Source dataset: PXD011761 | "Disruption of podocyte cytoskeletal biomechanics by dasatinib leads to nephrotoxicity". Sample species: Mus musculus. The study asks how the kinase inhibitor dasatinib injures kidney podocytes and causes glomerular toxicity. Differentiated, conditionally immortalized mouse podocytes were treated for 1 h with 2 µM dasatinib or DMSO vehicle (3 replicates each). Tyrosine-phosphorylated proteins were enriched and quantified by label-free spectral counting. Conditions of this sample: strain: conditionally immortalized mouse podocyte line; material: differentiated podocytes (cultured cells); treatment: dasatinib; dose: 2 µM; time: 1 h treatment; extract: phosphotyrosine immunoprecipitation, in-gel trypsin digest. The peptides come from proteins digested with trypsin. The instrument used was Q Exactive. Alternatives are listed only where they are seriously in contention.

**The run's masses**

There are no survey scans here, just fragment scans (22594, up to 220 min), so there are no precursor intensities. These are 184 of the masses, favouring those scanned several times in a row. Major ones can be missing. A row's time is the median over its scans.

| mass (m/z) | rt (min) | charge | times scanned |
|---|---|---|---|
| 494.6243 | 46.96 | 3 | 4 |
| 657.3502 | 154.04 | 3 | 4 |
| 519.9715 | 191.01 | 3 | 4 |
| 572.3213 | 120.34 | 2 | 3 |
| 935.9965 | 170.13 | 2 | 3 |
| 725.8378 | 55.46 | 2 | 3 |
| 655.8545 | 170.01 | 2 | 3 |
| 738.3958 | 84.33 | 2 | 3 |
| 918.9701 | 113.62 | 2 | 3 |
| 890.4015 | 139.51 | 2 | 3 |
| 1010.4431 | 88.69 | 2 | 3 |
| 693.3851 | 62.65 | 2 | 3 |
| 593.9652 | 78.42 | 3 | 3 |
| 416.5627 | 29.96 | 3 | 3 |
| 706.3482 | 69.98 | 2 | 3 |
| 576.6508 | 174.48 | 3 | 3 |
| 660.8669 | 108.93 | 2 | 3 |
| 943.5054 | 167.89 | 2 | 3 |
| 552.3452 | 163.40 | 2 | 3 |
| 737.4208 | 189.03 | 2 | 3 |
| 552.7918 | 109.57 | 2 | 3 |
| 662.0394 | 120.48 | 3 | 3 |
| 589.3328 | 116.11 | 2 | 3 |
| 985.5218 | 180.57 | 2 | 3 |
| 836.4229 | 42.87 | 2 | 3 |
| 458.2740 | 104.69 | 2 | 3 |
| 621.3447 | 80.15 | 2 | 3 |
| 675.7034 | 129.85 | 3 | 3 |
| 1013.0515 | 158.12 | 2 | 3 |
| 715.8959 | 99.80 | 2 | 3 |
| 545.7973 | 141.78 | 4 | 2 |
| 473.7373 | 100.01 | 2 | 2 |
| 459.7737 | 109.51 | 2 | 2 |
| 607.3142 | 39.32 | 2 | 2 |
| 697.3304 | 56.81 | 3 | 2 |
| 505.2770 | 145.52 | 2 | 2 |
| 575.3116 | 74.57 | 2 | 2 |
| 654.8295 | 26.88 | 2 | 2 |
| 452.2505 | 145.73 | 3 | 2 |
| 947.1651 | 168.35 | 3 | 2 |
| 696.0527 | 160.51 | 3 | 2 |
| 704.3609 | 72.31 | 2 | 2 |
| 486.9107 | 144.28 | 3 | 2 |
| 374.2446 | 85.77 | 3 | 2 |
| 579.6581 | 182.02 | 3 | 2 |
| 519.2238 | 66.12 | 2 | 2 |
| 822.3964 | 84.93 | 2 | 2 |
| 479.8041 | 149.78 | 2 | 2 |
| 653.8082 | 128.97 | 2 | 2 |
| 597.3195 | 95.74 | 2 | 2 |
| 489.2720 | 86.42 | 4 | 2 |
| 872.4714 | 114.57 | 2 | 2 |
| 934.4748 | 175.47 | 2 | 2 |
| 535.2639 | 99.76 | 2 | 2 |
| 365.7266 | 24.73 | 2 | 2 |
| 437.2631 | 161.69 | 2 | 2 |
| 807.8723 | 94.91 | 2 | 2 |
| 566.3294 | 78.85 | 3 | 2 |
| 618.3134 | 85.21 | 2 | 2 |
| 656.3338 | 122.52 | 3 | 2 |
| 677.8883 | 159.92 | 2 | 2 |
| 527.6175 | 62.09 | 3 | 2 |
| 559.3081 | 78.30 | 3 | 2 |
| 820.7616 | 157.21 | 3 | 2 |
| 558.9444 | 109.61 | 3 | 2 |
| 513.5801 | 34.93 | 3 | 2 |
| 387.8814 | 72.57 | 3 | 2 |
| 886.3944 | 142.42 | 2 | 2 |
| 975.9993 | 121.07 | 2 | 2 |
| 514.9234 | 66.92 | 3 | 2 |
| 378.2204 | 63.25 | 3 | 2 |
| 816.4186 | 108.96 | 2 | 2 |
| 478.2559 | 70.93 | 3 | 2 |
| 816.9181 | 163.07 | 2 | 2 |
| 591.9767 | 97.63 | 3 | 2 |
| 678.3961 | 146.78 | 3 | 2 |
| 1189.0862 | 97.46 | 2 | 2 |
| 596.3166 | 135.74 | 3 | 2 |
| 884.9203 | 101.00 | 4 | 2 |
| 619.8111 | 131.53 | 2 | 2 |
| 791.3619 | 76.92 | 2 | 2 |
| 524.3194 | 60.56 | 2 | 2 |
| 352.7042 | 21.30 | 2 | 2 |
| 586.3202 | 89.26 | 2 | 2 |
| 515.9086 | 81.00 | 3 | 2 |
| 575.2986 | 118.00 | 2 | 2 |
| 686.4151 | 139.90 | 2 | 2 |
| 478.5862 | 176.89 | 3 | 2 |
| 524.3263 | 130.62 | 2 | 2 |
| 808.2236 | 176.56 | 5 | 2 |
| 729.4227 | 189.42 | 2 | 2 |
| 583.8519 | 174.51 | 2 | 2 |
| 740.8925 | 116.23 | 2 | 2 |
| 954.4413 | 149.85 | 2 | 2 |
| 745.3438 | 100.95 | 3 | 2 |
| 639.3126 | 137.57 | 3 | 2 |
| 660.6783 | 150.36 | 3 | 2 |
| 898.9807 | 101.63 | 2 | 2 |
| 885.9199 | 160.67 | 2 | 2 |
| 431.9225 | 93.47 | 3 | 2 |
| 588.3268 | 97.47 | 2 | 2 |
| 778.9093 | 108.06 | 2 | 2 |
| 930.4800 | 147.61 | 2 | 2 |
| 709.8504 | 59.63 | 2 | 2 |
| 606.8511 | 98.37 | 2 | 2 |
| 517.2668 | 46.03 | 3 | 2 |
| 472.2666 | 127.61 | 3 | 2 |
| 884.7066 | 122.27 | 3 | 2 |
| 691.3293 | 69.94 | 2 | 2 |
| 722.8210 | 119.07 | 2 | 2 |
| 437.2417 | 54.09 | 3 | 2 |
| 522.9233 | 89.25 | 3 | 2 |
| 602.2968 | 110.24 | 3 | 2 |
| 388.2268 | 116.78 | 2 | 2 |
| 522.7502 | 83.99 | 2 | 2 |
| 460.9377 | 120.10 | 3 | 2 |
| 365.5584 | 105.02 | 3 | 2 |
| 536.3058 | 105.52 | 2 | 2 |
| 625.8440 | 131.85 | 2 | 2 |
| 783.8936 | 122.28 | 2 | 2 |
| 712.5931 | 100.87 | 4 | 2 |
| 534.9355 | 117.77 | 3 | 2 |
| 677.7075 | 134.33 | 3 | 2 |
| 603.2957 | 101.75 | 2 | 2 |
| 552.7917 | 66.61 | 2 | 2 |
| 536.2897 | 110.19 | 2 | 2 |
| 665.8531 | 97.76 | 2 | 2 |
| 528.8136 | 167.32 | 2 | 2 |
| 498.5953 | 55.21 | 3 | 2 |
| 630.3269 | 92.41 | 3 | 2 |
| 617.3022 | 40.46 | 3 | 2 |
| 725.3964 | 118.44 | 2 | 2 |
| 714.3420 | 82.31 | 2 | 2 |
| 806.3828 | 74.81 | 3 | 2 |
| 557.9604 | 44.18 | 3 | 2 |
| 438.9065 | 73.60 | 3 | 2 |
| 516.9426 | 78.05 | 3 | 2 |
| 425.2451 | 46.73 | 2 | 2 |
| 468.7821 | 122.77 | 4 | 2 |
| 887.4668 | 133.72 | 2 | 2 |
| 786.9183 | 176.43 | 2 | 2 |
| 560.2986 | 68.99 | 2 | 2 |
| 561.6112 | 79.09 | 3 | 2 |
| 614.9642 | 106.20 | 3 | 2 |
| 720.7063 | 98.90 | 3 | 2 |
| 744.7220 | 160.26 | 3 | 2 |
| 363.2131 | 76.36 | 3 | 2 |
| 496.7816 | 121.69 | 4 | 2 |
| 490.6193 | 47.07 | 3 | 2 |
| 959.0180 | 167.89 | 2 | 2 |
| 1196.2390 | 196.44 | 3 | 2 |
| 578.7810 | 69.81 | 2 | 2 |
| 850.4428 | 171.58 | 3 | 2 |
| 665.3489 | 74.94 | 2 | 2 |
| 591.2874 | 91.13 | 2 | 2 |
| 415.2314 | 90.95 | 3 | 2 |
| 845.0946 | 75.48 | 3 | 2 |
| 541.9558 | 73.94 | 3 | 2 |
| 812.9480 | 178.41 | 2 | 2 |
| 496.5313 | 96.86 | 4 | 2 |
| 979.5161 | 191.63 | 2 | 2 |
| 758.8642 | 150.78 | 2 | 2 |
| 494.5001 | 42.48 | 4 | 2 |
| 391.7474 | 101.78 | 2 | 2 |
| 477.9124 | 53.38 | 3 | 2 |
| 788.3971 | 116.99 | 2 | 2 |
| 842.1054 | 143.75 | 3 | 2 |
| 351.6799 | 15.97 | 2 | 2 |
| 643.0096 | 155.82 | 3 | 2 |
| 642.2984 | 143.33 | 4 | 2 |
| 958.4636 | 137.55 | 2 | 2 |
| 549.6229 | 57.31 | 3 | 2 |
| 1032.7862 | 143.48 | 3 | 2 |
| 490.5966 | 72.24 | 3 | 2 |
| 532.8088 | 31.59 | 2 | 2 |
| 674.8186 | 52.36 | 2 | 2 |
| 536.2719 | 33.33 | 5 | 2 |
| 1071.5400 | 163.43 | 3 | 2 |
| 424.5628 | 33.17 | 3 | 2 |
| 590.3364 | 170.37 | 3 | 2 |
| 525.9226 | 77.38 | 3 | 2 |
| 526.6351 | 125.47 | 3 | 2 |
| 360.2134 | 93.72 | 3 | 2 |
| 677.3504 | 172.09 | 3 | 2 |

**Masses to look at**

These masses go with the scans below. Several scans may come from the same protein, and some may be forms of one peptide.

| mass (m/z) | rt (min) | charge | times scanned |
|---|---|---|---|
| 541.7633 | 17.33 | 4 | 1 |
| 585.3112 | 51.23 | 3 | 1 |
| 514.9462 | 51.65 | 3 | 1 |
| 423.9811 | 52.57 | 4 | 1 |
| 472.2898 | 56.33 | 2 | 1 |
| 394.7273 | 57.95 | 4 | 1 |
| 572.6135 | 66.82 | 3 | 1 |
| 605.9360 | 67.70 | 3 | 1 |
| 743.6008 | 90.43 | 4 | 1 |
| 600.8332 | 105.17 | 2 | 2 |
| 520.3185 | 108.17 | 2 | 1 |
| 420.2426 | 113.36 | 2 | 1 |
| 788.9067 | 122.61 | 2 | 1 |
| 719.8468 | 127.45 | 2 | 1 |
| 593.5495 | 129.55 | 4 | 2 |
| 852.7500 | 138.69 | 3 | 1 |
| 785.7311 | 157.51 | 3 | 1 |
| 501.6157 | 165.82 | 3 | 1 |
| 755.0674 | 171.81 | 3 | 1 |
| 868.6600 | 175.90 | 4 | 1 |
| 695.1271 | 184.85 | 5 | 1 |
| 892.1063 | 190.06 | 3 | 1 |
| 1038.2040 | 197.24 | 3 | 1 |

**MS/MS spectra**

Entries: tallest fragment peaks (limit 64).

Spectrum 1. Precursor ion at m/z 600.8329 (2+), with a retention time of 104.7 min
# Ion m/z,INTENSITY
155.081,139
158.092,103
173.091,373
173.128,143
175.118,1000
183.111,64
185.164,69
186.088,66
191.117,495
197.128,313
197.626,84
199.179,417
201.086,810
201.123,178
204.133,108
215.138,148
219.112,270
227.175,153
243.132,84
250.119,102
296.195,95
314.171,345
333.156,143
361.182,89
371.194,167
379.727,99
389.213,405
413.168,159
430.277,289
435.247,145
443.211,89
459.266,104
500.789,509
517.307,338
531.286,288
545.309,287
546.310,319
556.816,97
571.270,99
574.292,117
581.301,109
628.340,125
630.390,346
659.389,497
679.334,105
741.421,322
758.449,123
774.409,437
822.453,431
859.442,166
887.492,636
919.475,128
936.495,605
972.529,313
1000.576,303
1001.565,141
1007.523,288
Assignments: none made
Plausible peptides: no peptide assigned

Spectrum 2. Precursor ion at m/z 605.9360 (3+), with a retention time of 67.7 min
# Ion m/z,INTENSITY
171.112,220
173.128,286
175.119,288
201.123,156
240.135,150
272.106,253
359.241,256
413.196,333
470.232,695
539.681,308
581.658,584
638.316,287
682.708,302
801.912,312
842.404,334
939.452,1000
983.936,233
Assignments: y_1 +R (175.119); y_7 (939.452); y_7++ (470.232)
Plausible peptides:
- MWGELMEKC[Carbamidomethyl]LESM[Oxidation]R [doubtful, 35%]
- MWGELM[Oxidation]EKC[Carbamidomethyl]LESMR [doubtful, 15%]
- M[Oxidation]WGELMEKC[Carbamidomethyl]LESMR [doubtful, 10%]
The site of the modification is ambiguous.
From: FK506-binding protein-like (Fkbpl, O35450), if the peptide is right

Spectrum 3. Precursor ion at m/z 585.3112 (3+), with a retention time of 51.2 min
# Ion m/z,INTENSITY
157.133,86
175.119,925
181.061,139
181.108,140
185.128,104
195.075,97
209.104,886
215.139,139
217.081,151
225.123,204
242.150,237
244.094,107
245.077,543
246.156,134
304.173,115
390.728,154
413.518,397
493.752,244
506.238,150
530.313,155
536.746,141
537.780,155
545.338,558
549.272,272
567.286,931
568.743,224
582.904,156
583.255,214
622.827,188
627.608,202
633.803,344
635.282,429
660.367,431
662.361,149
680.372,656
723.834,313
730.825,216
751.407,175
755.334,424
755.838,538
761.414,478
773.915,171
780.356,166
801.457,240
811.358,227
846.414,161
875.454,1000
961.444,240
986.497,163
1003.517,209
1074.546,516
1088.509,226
Assignments: y_1 +R (175.119); y_4 +LKE (545.338); y_5 +D (660.367); y_6 +T (761.414); y_7 +N (875.454); y_8 +Q (1003.517); y_9 +A (1074.546); y_9++ (537.780); b_2 +HA (209.104); b_6 (567.286); b_7 +L (680.372); b_8 +A (751.407); y_8-NH3 (986.497); y_8-NH3++ (493.752); b_3-H2O (304.173); b_6-H2O (549.272); b_7-H2O (662.361); a_2 (181.108); internal AL-CO (157.133); internal AL (185.128); internal TD (217.081)
Plausible peptides:
- HALSSALAQNTDLKER [confident, 99%]
From: Oxysterol-binding protein-related protein 3 (Osbpl3, Q9DBS9)

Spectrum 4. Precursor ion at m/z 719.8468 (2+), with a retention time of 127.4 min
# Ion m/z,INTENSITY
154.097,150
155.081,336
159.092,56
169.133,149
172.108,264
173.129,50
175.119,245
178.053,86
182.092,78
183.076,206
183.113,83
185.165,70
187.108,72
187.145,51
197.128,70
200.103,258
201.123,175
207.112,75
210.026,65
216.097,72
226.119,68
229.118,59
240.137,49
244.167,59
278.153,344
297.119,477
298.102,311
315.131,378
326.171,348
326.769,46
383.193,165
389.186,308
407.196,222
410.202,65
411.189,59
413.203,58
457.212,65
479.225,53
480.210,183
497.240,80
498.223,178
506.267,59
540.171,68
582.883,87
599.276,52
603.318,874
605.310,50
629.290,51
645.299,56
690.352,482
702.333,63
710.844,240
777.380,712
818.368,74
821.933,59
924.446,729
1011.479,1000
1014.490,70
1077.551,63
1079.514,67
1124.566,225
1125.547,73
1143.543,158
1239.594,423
Assignments: y_2 +MK (278.153); y_3 +E (407.196); y_4 +V (506.267); y_5 +P (603.318); y_6 +S (690.352); y_7 +S (777.380); y_8 +F (924.446); y_9 +S (1011.479); y_10 +L (1124.566); y_11 +D (1239.594); b_2 +QA (200.103); b_3 +D (315.131); y_3-H2O (389.186); b_2-H2O (182.092); b_2-NH3 (183.076); b_3-H2O (297.119); b_3-NH3 (298.102); b_4-H2O (410.202); b_4-NH3 (411.189); b_5-H2O (497.240); b_5-NH3 (498.223); b_8-H2O (818.368); b_10-H2O (1014.490); b_11-H2O (1143.543); a_2 (172.108); prec-H2O++ (710.844); internal PV-CO (169.133); internal LS-CO (173.129); internal LS-H2O (183.113); internal PV (197.128); internal LS (201.123); internal DL (229.118); internal PVE (326.171); internal SPVE (413.203); internal PVEM (457.212)
Plausible peptides:
- QADLSFSSPVEMK [confident, 99%]
From: Heterogeneous nuclear ribonucleoproteins C1/C2 (Hnrnpc, Q9Z204)

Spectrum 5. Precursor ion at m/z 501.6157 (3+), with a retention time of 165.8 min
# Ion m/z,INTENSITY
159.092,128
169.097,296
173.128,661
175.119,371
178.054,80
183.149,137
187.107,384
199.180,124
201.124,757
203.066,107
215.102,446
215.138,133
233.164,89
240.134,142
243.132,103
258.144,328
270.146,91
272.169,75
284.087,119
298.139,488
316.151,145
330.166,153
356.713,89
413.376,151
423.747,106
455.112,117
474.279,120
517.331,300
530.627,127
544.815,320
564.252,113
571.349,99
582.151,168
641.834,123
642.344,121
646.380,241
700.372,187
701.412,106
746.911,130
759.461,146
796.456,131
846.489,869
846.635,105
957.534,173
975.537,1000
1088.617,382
Assignments: y_4 (517.331); y_5 +E (646.380); y_6 +L (759.461); y_7 +S (846.489); y_7++ (423.747); y_8 +E (975.537); y_9 +L (1088.617); y_9++ (544.815); b_2 +VD (215.102); y_2-H2O (258.144); y_8-H2O (957.534); a_2 (187.107); internal SL-CO (173.128); internal SL (201.124); internal DS (203.066); internal LE-CO (215.138); internal LE (243.132); internal DSL-H2O (298.139); internal DSL (316.151); internal LES (330.166)
Plausible peptides:
- VDSLLESLEKIEK [confident, 99%]
From: Heterogeneous nuclear ribonucleoproteins C1/C2 (Hnrnpc, Q9Z204)

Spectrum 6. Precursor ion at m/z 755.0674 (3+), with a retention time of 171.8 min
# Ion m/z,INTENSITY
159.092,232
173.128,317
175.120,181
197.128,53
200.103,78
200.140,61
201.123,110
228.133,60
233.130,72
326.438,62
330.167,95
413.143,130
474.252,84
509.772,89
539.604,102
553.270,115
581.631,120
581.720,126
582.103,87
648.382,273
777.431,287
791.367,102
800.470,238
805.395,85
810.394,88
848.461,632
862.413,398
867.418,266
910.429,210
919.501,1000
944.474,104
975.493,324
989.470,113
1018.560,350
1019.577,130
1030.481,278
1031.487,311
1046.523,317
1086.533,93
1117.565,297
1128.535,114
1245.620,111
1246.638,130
Assignments: y_1 +R (175.120); y_5 (648.382); y_6 +E (777.431); y_7 +A (848.461); y_8 +A (919.501); y_9 +V (1018.560); b_6 (791.367); b_7 +A (862.413); b_8 +L (975.493); b_9 +A (1046.523); b_10 +A (1117.565); b_11 +Q (1245.620); b_5-NH3++ (330.167); internal AQ (200.103); internal QV-CO (200.140); internal QV (228.133)
Plausible peptides:
- LENRYDALAAQVAAEVQFVR [confident, 99%]
From: Death-associated protein kinase 3 (Dapk3, O54784)

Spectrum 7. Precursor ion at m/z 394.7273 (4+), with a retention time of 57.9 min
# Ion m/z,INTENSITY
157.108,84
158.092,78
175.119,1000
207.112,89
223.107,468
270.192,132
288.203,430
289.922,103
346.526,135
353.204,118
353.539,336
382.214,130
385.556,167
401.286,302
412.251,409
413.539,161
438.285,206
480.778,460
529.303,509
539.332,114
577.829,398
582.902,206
Assignments: y_1 +R (175.119); y_2 +L (288.203); y_3 +L (401.286); y_8+++ (346.526); b_2 +RL (270.192); b_4 +PA (438.285); b_5 +T (539.332); b_7++ +HS (382.214); y_1-H2O (157.108); y_1-NH3 (158.092)
Plausible peptides:
- RLPATHSFQHLLR [confident, 99%]
From: Ras and Rab interactor 1 (Rin1, Q921Q7)

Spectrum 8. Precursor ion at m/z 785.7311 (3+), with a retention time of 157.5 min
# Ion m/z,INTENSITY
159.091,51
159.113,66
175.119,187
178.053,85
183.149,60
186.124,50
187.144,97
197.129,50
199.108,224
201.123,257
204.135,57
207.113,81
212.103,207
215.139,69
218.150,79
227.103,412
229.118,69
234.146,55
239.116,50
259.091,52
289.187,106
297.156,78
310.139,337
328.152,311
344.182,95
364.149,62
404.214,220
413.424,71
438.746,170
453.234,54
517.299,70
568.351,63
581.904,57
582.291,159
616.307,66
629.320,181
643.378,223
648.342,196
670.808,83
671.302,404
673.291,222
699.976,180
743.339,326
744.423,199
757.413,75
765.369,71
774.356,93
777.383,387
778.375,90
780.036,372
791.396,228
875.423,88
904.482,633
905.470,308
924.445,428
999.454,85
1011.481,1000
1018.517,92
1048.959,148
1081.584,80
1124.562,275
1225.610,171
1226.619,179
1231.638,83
Assignments: y_2 +AK (218.150); y_3 +A (289.187); y_4 +D (404.214); y_5 +L (517.299); y_6 +M (648.342); y_7 +E (777.383); y_8 +F (924.445); y_9 +S (1011.481); y_10 +I (1124.562); y_11 +T (1225.610); b_6 (791.396); b_7 +I (904.482); b_10 +PET (1231.638); b_10++ (616.307); y_2-NH3 (201.123); b_6-NH3 (774.356); internal PET-H2O (310.139); internal PET (328.152); internal ETI (344.182); internal SFE (364.149); y_11 isotope (1226.619)
Plausible peptides:
- FKKEEEIPETISFEMLDAAK [confident, 99%]
From: Protein FAM162A (Fam162a, Q9D6U8)

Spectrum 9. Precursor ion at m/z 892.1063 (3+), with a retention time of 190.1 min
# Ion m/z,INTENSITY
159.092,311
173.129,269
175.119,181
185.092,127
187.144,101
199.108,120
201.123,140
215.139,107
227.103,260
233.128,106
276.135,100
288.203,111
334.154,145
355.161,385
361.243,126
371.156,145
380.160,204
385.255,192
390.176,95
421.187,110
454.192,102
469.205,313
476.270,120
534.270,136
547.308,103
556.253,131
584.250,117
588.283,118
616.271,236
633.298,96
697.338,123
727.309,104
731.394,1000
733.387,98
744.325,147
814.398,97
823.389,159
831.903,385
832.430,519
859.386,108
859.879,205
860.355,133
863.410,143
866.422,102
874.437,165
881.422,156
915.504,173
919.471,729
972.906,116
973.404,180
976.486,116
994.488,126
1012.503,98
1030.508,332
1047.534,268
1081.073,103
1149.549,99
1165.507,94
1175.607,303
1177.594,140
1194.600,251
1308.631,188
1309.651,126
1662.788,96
Assignments: y_3 +TLK (361.243); y_4 +D (476.270); y_5 +A (547.308); y_7 +PS (731.394); y_8 +T (832.430); y_9 +S (919.471); y_10 +Q (1047.534); y_11 +F (1194.600); y_12 +N (1308.631); y_15 +PEQ (1662.788); y_15++ (831.903); b_4 (584.250); b_5 +L (697.338); b_8 +TTI (1012.503); y_10-NH3 (1030.508); y_11-NH3 (1177.594); y_15-NH3++ (823.389); b_3-H2O (380.160); b_7-H2O (881.422); b_8-H2O (994.488); a_4 (556.253); internal PS (185.092); internal LT-CO (187.144); internal TP (199.108); internal LT (215.139); internal PE (227.103); internal FQ (276.135); internal FW (334.154); internal PEQ (355.161); internal PSAD (371.156); internal QNF (390.176); internal SFW (421.187); internal PEQN (469.205); internal SFWL (534.270); internal PEQNF (616.271); internal PEQNFQ (744.325); immonium W (159.092)
Plausible peptides:
- YSFWLTTIPEQNFQSTPSADTLK [confident, 99%]
From: Collagen alpha-2(IV) chain (Col4a2, P08122)

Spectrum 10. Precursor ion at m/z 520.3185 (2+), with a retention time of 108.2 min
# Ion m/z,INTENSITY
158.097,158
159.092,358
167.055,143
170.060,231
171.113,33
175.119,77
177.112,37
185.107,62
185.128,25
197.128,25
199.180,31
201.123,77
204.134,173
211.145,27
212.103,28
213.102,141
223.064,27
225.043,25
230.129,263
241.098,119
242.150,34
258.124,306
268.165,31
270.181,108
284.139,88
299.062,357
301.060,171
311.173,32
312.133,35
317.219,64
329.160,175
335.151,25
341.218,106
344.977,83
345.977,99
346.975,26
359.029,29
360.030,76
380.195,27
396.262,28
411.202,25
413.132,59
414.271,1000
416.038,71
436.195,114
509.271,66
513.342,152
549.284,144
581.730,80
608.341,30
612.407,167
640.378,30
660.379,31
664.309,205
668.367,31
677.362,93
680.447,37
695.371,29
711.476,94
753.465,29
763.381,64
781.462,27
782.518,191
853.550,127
Assignments: y_2 +GK (204.134); y_3 +L (317.219); y_4 +P (414.271); y_5 +V (513.342); y_6 +V (612.407); y_7 +V (711.476); y_8 +A (782.518); y_9 +A (853.550); b_2 +WA (258.124); b_3 +A (329.160); y_4-H2O (396.262); a_2 (230.129); internal AV (171.113); internal PL (211.145); internal AAV (242.150); internal PLG (268.165); internal AVV (270.181); internal AAVV (341.218); immonium W (159.092)
Plausible peptides:
- WAAVVVPLGK [confident, 99%]
From: a variant or close relative of H-2 class I histocompatibility antigen, D-B alpha chain (H2-D1, P01899)
Further peaks fit a co-eluting peptide: VPTPNVSVVDLTC[Carbamidomethyl]R, 3+, precursor 519.61. Ions: y_1 (175.119); b_2 (197.128); y_2 (335.151); y_3 (436.195); b_5 (509.271); y_4 (549.284); b_6 (608.341); y_5 (664.309); b_7 (695.371); y_6 (763.381)

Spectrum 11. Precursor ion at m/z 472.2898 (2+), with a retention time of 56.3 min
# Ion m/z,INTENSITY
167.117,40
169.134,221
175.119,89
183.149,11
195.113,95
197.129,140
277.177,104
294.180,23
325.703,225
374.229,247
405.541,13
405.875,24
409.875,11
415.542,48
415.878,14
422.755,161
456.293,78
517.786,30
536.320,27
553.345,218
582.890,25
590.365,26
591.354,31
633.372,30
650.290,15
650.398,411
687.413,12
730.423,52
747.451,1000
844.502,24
Assignments: y_1 +R (175.119); y_4 +PIA (456.293); y_5 +P (553.345); y_5++ (277.177); y_6 +P (650.398); y_6++ (325.703); y_7 +P (747.451); y_7++ (374.229); y_8 +P (844.502); y_8++ (422.755); b_2 +VP (197.129); b_3 +P (294.180); y_5-NH3 (536.320); y_6-NH3 (633.372); y_7-NH3 (730.423); a_2 (169.134); internal PP-CO (167.117); internal PP (195.113)
Plausible peptides:
- VPPPPPIAR [fairly confident, 95%]
From: Heterogeneous nuclear ribonucleoproteins C1/C2 (Hnrnpc, Q9Z204)

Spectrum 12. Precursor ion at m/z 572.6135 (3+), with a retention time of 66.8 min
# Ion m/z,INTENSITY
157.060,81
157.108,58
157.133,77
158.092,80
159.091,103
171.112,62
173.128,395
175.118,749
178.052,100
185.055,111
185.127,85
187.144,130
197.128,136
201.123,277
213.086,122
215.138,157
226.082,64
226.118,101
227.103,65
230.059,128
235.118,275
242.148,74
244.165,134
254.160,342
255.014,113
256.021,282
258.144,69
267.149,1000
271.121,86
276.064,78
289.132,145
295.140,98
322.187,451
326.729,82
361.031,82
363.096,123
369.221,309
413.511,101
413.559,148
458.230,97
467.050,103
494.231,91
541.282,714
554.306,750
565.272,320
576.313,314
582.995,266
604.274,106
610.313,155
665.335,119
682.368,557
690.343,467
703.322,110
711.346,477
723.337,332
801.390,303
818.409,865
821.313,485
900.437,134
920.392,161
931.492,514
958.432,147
Assignments: y_1 +R (175.118); y_6 (576.313); y_7 +N (690.343); y_8 +Q (818.409); y_9 +I (931.492); y_11++ +C[Carbamidomethyl]K (610.313); y_13++ +SD (711.346); b_2 +FF (295.140); y_1-H2O (157.108); y_1-NH3 (158.092); y_8-NH3 (801.390); a_2 (267.149); internal SDC[Carbamidomethyl] (363.096)
Plausible peptides:
- FFSDC[Carbamidomethyl]KIQNGTSGVR [fairly confident, 90%]
From: Heterogeneous nuclear ribonucleoprotein H2 (Hnrnph2, P70333)

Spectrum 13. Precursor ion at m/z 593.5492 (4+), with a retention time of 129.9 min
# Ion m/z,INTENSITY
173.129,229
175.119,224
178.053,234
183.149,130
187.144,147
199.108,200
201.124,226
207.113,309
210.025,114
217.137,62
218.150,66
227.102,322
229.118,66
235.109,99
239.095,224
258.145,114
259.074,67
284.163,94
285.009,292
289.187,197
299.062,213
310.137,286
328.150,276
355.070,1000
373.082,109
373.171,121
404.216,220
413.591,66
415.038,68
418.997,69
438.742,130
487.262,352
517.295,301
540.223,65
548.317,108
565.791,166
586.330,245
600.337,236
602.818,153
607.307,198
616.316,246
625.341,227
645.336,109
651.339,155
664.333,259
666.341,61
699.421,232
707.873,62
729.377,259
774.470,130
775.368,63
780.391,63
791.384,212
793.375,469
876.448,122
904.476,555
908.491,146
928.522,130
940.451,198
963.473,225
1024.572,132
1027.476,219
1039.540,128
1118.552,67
Compared with scan 8, the neutral mass is about 16.00 Da heavier. The peaks in common include that scan's b_6, b_7, b_10++, y_2, y_3, y_4 and y_5. Shifted by that mass: scan 8's y_6 to 664.333, y_7 to 793.375, y_8 to 940.451, y_9 to 1027.476.
Assignments: y_2 +AK (218.150); y_3 +A (289.187); y_4 +D (404.216); y_5 +L (517.295); y_6 +M[Oxidation] (664.333); y_7 +E (793.375); y_8 +F (940.451); y_9 +S (1027.476); b_6 (791.384); b_7 +I (904.476); b_9++ +PE (565.791); b_10++ +T (616.316); y_2-NH3 (201.124); y_6-CH4SO (600.337); y_7-CH4SO (729.377); y_7-H2O (775.368); y_8-CH4SO (876.448); y_9-CH4SO (963.473); b_10-H2O++ (607.307); internal PET-H2O (310.137); internal PET (328.150)
Plausible peptides:
- FKKEEEIPETISFEM[Oxidation]LDAAK [confident, 99%]
From: Protein FAM162A (Fam162a, Q9D6U8)
Further peaks fit a co-eluting peptide: SGIDILVGTPGR, 2+, precursor 592.84. Ions: y_1 (175.119); b_3 (258.145); b_4 (373.171); y_5 (487.262); y_6 (586.330)

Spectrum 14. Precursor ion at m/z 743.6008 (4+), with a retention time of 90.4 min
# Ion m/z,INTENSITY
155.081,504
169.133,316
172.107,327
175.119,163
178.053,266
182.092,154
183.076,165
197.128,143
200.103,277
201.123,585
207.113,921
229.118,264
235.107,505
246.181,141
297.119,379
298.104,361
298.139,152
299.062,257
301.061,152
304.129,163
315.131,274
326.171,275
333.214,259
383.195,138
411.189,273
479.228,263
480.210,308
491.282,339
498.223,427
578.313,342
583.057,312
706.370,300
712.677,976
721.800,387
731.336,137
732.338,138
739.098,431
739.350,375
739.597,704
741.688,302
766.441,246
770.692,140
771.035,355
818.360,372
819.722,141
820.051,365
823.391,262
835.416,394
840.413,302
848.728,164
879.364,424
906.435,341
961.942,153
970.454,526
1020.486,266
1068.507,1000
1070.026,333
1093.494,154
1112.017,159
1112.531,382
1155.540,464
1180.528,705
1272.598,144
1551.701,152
Assignments: y_2 +VK (246.181); y_3 +S (333.214); y_5 +SA (491.282); y_6 +S (578.313); y_7 +Q (706.370); y_8 +E (835.416); y_10 +EE (1093.494); y_11 +S (1180.528); y_14 +NEK (1551.701); y_15++ +K (840.413); y_17++ +EM (970.454); y_19++ +PV (1068.507); y_19+++ (712.677); y_20++ +S (1112.017); y_20+++ (741.688); y_21++ +S (1155.540); y_21+++ (770.692); y_22+++ +F (819.722); y_23++ +S (1272.598); y_23+++ (848.728); b_2 +QA (200.103); b_3 +D (315.131); y_17-NH3++ (961.942); b_2-H2O (182.092); b_2-NH3 (183.076); b_3-H2O (297.119); b_3-NH3 (298.104); b_4-NH3 (411.189); b_5-NH3 (498.223); b_7-H2O (731.336); b_8-H2O (818.360); b_15-H2O++ (823.391); a_2 (172.107); prec-H2O++++ (739.098); prec-NH3++++ (739.350); internal PV-CO (169.133); internal PV (197.128); internal LS (201.123); internal SF-CO (207.113); internal DL (229.118); internal SF (235.107); internal PVE (326.171); prec-NH3++++ isotope (739.597); y_22+++ isotope (820.051)
Plausible peptides:
- QADLSFSSPVEMKNEKSEEEQSSASVK [confident, 99%]
From: Heterogeneous nuclear ribonucleoproteins C1/C2 (Hnrnpc, Q9Z204)

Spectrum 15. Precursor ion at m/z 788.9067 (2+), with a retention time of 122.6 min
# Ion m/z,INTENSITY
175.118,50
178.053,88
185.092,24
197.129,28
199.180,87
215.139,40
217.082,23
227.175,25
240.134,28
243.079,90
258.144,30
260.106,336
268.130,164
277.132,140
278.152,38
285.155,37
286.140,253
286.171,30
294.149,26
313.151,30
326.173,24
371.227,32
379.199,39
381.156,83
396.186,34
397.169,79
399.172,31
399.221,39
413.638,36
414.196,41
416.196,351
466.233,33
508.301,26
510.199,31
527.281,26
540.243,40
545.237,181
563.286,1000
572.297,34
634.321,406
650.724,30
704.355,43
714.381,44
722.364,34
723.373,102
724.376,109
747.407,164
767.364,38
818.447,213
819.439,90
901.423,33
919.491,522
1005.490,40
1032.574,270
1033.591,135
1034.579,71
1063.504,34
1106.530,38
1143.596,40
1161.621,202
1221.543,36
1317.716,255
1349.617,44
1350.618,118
Assignments: y_1 +R (175.118); y_5 (563.286); y_6 +A (634.321); y_7 +L (747.407); y_8 +A (818.447)
Plausible peptides:
- RIEISC[Carbamidomethyl]ALATEASR [fairly confident, 90%]
From: Pleckstrin homology domain-containing family A member 6 (Plekha6, Q7TQG1)

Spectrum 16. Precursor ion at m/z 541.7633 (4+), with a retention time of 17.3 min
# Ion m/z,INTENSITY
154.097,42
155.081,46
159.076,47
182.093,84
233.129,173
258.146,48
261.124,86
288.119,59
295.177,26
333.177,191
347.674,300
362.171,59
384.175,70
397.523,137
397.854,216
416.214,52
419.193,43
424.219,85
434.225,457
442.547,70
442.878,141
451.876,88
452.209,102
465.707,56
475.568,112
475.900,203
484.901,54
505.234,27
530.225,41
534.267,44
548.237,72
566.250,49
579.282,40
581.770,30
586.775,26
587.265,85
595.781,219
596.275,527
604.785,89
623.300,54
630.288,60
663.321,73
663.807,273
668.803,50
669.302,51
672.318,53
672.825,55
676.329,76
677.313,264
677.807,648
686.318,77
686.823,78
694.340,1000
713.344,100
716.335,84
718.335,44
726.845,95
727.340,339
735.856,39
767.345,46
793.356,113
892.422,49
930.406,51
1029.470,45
Assignments: y_3 +GEK (333.177); y_4 +T (434.225); y_6 +PY (694.340); y_6++ (347.674); b_10++ (604.785); b_11++ +Y (686.318); b_12++ +V (735.856); y_2-H2O (258.146); y_4-H2O (416.214); y_6-H2O (676.329); y_6-NH3 (677.313); b_2-H2O (182.093); b_3-H2O (295.177); b_4-H2O (424.219); b_10-H2O++ (595.781); b_10-NH3++ (596.275); b_11-NH3++ (677.807); b_12-H2O++ (726.845); b_12-NH3++ (727.340); internal TG (159.076); internal PY-CO (233.129); internal PY (261.124); internal TGE (288.119); internal PYT (362.171); internal PYTG (419.193); internal PYTGE (548.237); b_11++ isotope (686.823)
Plausible peptides:
- QALEHKDRDDYVPYTGEK [fairly confident, 90%]
From: Tropomodulin-3 (Tmod3, Q9JHJ0)

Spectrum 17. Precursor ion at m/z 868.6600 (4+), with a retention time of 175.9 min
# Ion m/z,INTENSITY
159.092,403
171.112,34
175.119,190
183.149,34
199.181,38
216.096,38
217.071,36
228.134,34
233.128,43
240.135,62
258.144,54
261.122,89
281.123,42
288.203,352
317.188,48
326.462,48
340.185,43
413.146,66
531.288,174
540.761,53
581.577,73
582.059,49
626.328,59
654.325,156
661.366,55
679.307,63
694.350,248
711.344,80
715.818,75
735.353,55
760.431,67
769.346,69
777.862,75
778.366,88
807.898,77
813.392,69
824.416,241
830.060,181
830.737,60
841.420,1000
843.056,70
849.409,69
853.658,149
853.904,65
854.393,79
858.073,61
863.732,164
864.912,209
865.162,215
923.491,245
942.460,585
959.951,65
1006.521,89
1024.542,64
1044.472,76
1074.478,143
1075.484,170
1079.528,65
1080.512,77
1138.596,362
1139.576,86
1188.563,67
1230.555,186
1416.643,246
Assignments: y_1 +R (175.119); y_2 +L (288.203); y_4 +NE (531.288); y_5 +Y (694.350); y_6 +F (841.420); y_7 +T (942.460); y_8 +H (1079.528); y_22++ (1416.643); b_2 +YP (261.122); a_2 (233.128); internal TN (216.096); internal EK-H2O (240.135); internal EK (258.144); internal PIE (340.185); immonium W (159.092)
Plausible peptides:
- YPIEHGVVTNWDDM[Oxidation]EKIWYHTFYNELR [fairly confident, 90%]
From: Beta-actin-like protein 2 (Actbl2, Q8BFZ3)

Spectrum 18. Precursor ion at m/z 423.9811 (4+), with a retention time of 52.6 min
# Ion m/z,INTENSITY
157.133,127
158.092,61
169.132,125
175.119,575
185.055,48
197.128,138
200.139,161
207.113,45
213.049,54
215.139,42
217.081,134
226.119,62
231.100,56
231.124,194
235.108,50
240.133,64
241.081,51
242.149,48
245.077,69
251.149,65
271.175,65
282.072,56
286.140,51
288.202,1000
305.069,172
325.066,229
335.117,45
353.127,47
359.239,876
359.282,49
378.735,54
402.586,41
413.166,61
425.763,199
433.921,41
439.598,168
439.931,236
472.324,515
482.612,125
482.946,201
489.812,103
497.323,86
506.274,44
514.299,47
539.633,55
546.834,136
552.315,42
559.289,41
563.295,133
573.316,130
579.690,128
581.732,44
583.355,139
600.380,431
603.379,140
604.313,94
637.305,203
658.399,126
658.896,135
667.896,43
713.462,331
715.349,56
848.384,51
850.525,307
Assignments: y_1 +R (175.119); y_2 +L (288.202); y_3 +A (359.239); y_4 +L (472.324); y_1-NH3 (158.092); y_2-NH3 (271.175); y_5-H2O (583.355)
Plausible peptides:
- GGNSREPSPLPELALR [fairly confident, 90%]
From: T-box transcription factor TBX2 (Tbx2, Q60707)

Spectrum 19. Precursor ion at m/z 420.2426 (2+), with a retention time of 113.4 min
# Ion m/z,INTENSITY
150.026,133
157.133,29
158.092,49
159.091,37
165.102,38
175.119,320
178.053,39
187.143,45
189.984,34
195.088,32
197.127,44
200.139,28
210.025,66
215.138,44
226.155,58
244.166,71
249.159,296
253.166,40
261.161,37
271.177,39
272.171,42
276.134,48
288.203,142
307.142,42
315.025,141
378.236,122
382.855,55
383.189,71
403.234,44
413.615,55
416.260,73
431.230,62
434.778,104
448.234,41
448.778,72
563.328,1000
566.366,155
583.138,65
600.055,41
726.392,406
Assignments: y_1 +R (175.119); y_2 +L (288.203); y_4 +AG (416.260); y_6 +FY (726.392); b_2 +LF (261.161); y_1-NH3 (158.092); y_2-NH3 (271.177)
Plausible peptides:
- LFYAGLR [confident, 98%]
From: Glycerophosphodiester phosphodiesterase domain-containing protein 4 (Gdpd4, Q3TT99)

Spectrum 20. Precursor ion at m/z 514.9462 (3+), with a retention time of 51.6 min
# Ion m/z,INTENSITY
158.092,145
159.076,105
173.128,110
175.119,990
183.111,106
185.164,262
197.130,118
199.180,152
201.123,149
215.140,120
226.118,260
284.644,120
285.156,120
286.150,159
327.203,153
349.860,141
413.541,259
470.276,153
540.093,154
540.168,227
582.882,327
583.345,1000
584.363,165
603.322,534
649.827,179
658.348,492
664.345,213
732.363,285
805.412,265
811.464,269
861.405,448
Assignments: y_1 +R (175.119); y_5 (603.322); y_6 +E (732.363); y_7 +E (861.405); y_11++ (658.348); b_4 (470.276); b_7 +LVE (811.464); y_1-NH3 (158.092); y_2-NH3 (286.150); y_11-NH3++ (649.827)
Plausible peptides:
- AREILVEESNVQR [confident, 99%]
From: Serine/threonine-protein phosphatase 4 catalytic subunit (Ppp4c, P97470)

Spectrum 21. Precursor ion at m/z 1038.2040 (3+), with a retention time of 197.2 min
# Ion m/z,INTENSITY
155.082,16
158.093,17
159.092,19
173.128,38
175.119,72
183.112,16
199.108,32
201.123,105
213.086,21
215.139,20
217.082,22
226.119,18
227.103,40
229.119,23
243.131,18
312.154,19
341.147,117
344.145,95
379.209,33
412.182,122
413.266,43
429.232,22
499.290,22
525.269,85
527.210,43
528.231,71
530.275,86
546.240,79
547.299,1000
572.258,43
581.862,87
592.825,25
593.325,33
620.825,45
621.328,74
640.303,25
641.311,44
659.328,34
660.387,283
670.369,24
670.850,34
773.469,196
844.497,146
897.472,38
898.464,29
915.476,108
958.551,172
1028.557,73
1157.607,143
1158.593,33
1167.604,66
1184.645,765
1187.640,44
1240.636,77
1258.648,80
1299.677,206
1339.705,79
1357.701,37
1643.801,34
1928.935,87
Assignments: y_1 +R (175.119); y_3 +GF (379.209); y_5 +PA (547.299); y_6 +L (660.387); y_7 +L (773.469); y_8 +A (844.497); y_9 +N (958.551); y_11 +PE (1184.645); y_11++ (592.825); y_12 +D (1299.677); b_2 +LS (201.123); b_5 +ESE (546.240); b_6 +L (659.328); b_8 +KQ (915.476); b_9 +L (1028.557); b_10 +E (1157.607); b_11 +T (1258.648); b_12 +V (1357.701); y_1-NH3 (158.093); y_5-NH3 (530.275); y_11-NH3 (1167.604); b_2-H2O (183.112); b_3-H2O (312.154); b_5-H2O (528.231); b_6-H2O (641.311); b_8-H2O (897.472); b_8-NH3 (898.464); b_11-H2O (1240.636); b_11-H2O++ (620.825); b_11-NH3++ (621.328); b_12-H2O (1339.705); b_12-H2O++ (670.369); b_12-NH3++ (670.850); a_2 (173.128); internal PE-CO (199.108); internal DP (213.086); internal SE (217.082); internal PAG (226.119); internal PE (227.103); internal LD (229.119); internal PEN (341.147); internal LDD (344.145); internal PENA (412.182); internal TVLD (429.232); internal ELKQ (499.290); internal PENAL (525.269); y_11++ isotope (593.325)
Plausible peptides:
- LSESELKQLETVLDDLDPENALLPAGFR [confident, 99%]
From: Tropomodulin-3 (Tmod3, Q9JHJ0)

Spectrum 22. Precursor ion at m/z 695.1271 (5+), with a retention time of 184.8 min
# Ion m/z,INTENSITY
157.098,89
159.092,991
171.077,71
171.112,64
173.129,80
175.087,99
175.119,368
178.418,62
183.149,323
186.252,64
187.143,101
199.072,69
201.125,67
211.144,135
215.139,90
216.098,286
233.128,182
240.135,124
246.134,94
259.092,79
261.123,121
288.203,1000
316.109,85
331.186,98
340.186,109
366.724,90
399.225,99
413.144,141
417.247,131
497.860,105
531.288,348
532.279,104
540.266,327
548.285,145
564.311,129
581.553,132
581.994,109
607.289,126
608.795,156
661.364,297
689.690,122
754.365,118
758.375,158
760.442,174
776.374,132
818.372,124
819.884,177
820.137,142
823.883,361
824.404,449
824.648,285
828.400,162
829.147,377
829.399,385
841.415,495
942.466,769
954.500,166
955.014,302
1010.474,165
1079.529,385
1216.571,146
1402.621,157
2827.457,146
Same neutral mass as scan 17, at another charge, but 9 min later. Recurring here: scan 17's b_2, y_1, y_2, y_4, y_6, y_7 and y_8.
Assignments: y_1 +R (175.119); y_2 +L (288.203); y_3 +E (417.247); y_4 +N (531.288); y_6 +FY (841.415); y_7 +T (942.466); y_8 +H (1079.529); y_8++ (540.266); b_2 +YP (261.123); a_2 (233.128); internal GV (157.098); internal VT-CO (173.129); internal PI-CO (183.149); internal VT (201.125); internal PI (211.144); internal TN (216.098); internal PIE (340.186); immonium W (159.092)
Plausible peptides:
- YPIEHGVVTNWDDM[Oxidation]EKIWYHTFYNELR [fairly confident, 90%]
From: Beta-actin-like protein 2 (Actbl2, Q8BFZ3)

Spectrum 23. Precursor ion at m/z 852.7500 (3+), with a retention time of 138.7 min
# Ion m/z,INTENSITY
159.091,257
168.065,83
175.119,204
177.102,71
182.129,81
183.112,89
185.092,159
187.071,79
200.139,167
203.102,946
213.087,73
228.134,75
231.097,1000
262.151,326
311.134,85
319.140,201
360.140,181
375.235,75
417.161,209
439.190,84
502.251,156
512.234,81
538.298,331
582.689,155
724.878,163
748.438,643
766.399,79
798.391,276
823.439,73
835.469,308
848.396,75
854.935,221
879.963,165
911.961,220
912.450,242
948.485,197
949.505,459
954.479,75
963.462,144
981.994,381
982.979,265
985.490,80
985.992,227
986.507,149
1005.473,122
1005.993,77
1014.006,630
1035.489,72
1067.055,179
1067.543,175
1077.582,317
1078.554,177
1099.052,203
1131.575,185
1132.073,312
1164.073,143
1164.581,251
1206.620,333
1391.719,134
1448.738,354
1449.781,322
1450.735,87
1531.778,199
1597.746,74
Assignments: y_1 +R (175.119); y_2 +S (262.151); y_3 +I (375.235); y_4 +Y (538.298); y_6 +PI (748.438); y_7 +S (835.469); y_8 +N (949.505); y_9 +Q (1077.582); y_10 +E (1206.620); y_12 +GK (1391.719); y_13 +G (1448.738); y_13++ (724.878); y_14++ +M[Oxidation] (798.391); y_15++ +I (854.935); y_16++ +N (911.961); y_17++ +F (985.490); y_18++ +G (1014.006); y_20++ +GL (1099.052); b_2 +TE (231.097); b_3 +E (360.140); b_4 +G (417.161); y_14-CH4SO (1531.778); y_14-CH4SO++ (766.399); y_16-CH4SO++ (879.963); y_18-NH3++ (1005.473); y_20-CH4SO++ (1067.055); b_2-H2O (213.087); b_5-H2O (512.234); a_2 (203.102); internal SP (185.092); internal EG (187.071); internal NI-CO (200.139); internal NI (228.134); internal GFN (319.140)
Plausible peptides:
- TEEGLGFNIM[Oxidation]GGKEQNSPIYISR [confident, 99%]
From: Protein lin-7 homolog C (Lin7c, O88952)

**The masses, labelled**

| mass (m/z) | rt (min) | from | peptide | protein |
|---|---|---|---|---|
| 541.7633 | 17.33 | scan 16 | QALEHKDRDDYVPYTGEK | Tmod3 |
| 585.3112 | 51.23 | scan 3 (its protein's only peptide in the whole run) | HALSSALAQNTDLKER | Osbpl3 (rests on one peptide) |
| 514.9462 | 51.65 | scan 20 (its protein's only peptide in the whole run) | AREILVEESNVQR | Ppp4c (rests on one peptide) |
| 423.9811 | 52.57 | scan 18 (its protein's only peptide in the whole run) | GGNSREPSPLPELALR | Tbx2 (rests on one peptide) |
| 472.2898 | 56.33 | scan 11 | VPPPPPIAR | Hnrnpc |
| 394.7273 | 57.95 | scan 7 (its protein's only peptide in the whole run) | RLPATHSFQHLLR | Rin1 (rests on one peptide) |
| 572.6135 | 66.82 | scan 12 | FFSDC[Carbamidomethyl]KIQNGTSGVR | Hnrnph2 |
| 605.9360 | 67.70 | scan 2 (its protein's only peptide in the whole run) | MWGELMEKC[Carbamidomethyl]LESM[Oxidation]R (only a guess) | Fkbpl, if the peptide is right (rests on one peptide) |
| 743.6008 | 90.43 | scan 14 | QADLSFSSPVEMKNEKSEEEQSSASVK | Hnrnpc |
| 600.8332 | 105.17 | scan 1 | unlabelled | - |
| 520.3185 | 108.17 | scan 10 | WAAVVVPLGK | a variant or close relative of H2-D1 |
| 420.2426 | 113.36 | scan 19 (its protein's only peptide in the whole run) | LFYAGLR | Gdpd4 (rests on one peptide) |
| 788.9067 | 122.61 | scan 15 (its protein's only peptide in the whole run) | RIEISC[Carbamidomethyl]ALATEASR | Plekha6 (rests on one peptide) |
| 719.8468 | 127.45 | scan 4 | QADLSFSSPVEMK | Hnrnpc |
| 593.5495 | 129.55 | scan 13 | FKKEEEIPETISFEM[Oxidation]LDAAK | Fam162a |
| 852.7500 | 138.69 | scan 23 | TEEGLGFNIM[Oxidation]GGKEQNSPIYISR | Lin7c |
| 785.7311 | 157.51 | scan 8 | FKKEEEIPETISFEMLDAAK | Fam162a |
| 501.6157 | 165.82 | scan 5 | VDSLLESLEKIEK | Hnrnpc |
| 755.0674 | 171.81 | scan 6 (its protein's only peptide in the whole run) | LENRYDALAAQVAAEVQFVR | Dapk3 (rests on one peptide) |
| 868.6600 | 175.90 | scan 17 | YPIEHGVVTNWDDM[Oxidation]EKIWYHTFYNELR | Actbl2 |
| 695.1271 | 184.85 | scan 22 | YPIEHGVVTNWDDM[Oxidation]EKIWYHTFYNELR | Actbl2 |
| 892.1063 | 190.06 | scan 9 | YSFWLTTIPEQNFQSTPSADTLK | Col4a2 |
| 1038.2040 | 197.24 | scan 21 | LSESELKQLETVLDDLDPENALLPAGFR | Tmod3 |

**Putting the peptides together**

- Scans 4, 5, 11 and 14: 4 peptides of Heterogeneous nuclear ribonucleoproteins C1/C2 (Hnrnpc, Q9Z204). These scans cover residues 143-151, 208-220 and 225-251 of its 313 residues.
- Scans 16 and 21: 2 peptides of Tropomodulin-3 (Tmod3, Q9JHJ0). These scans cover residues 24-51 and 76-93 of its 352 residues.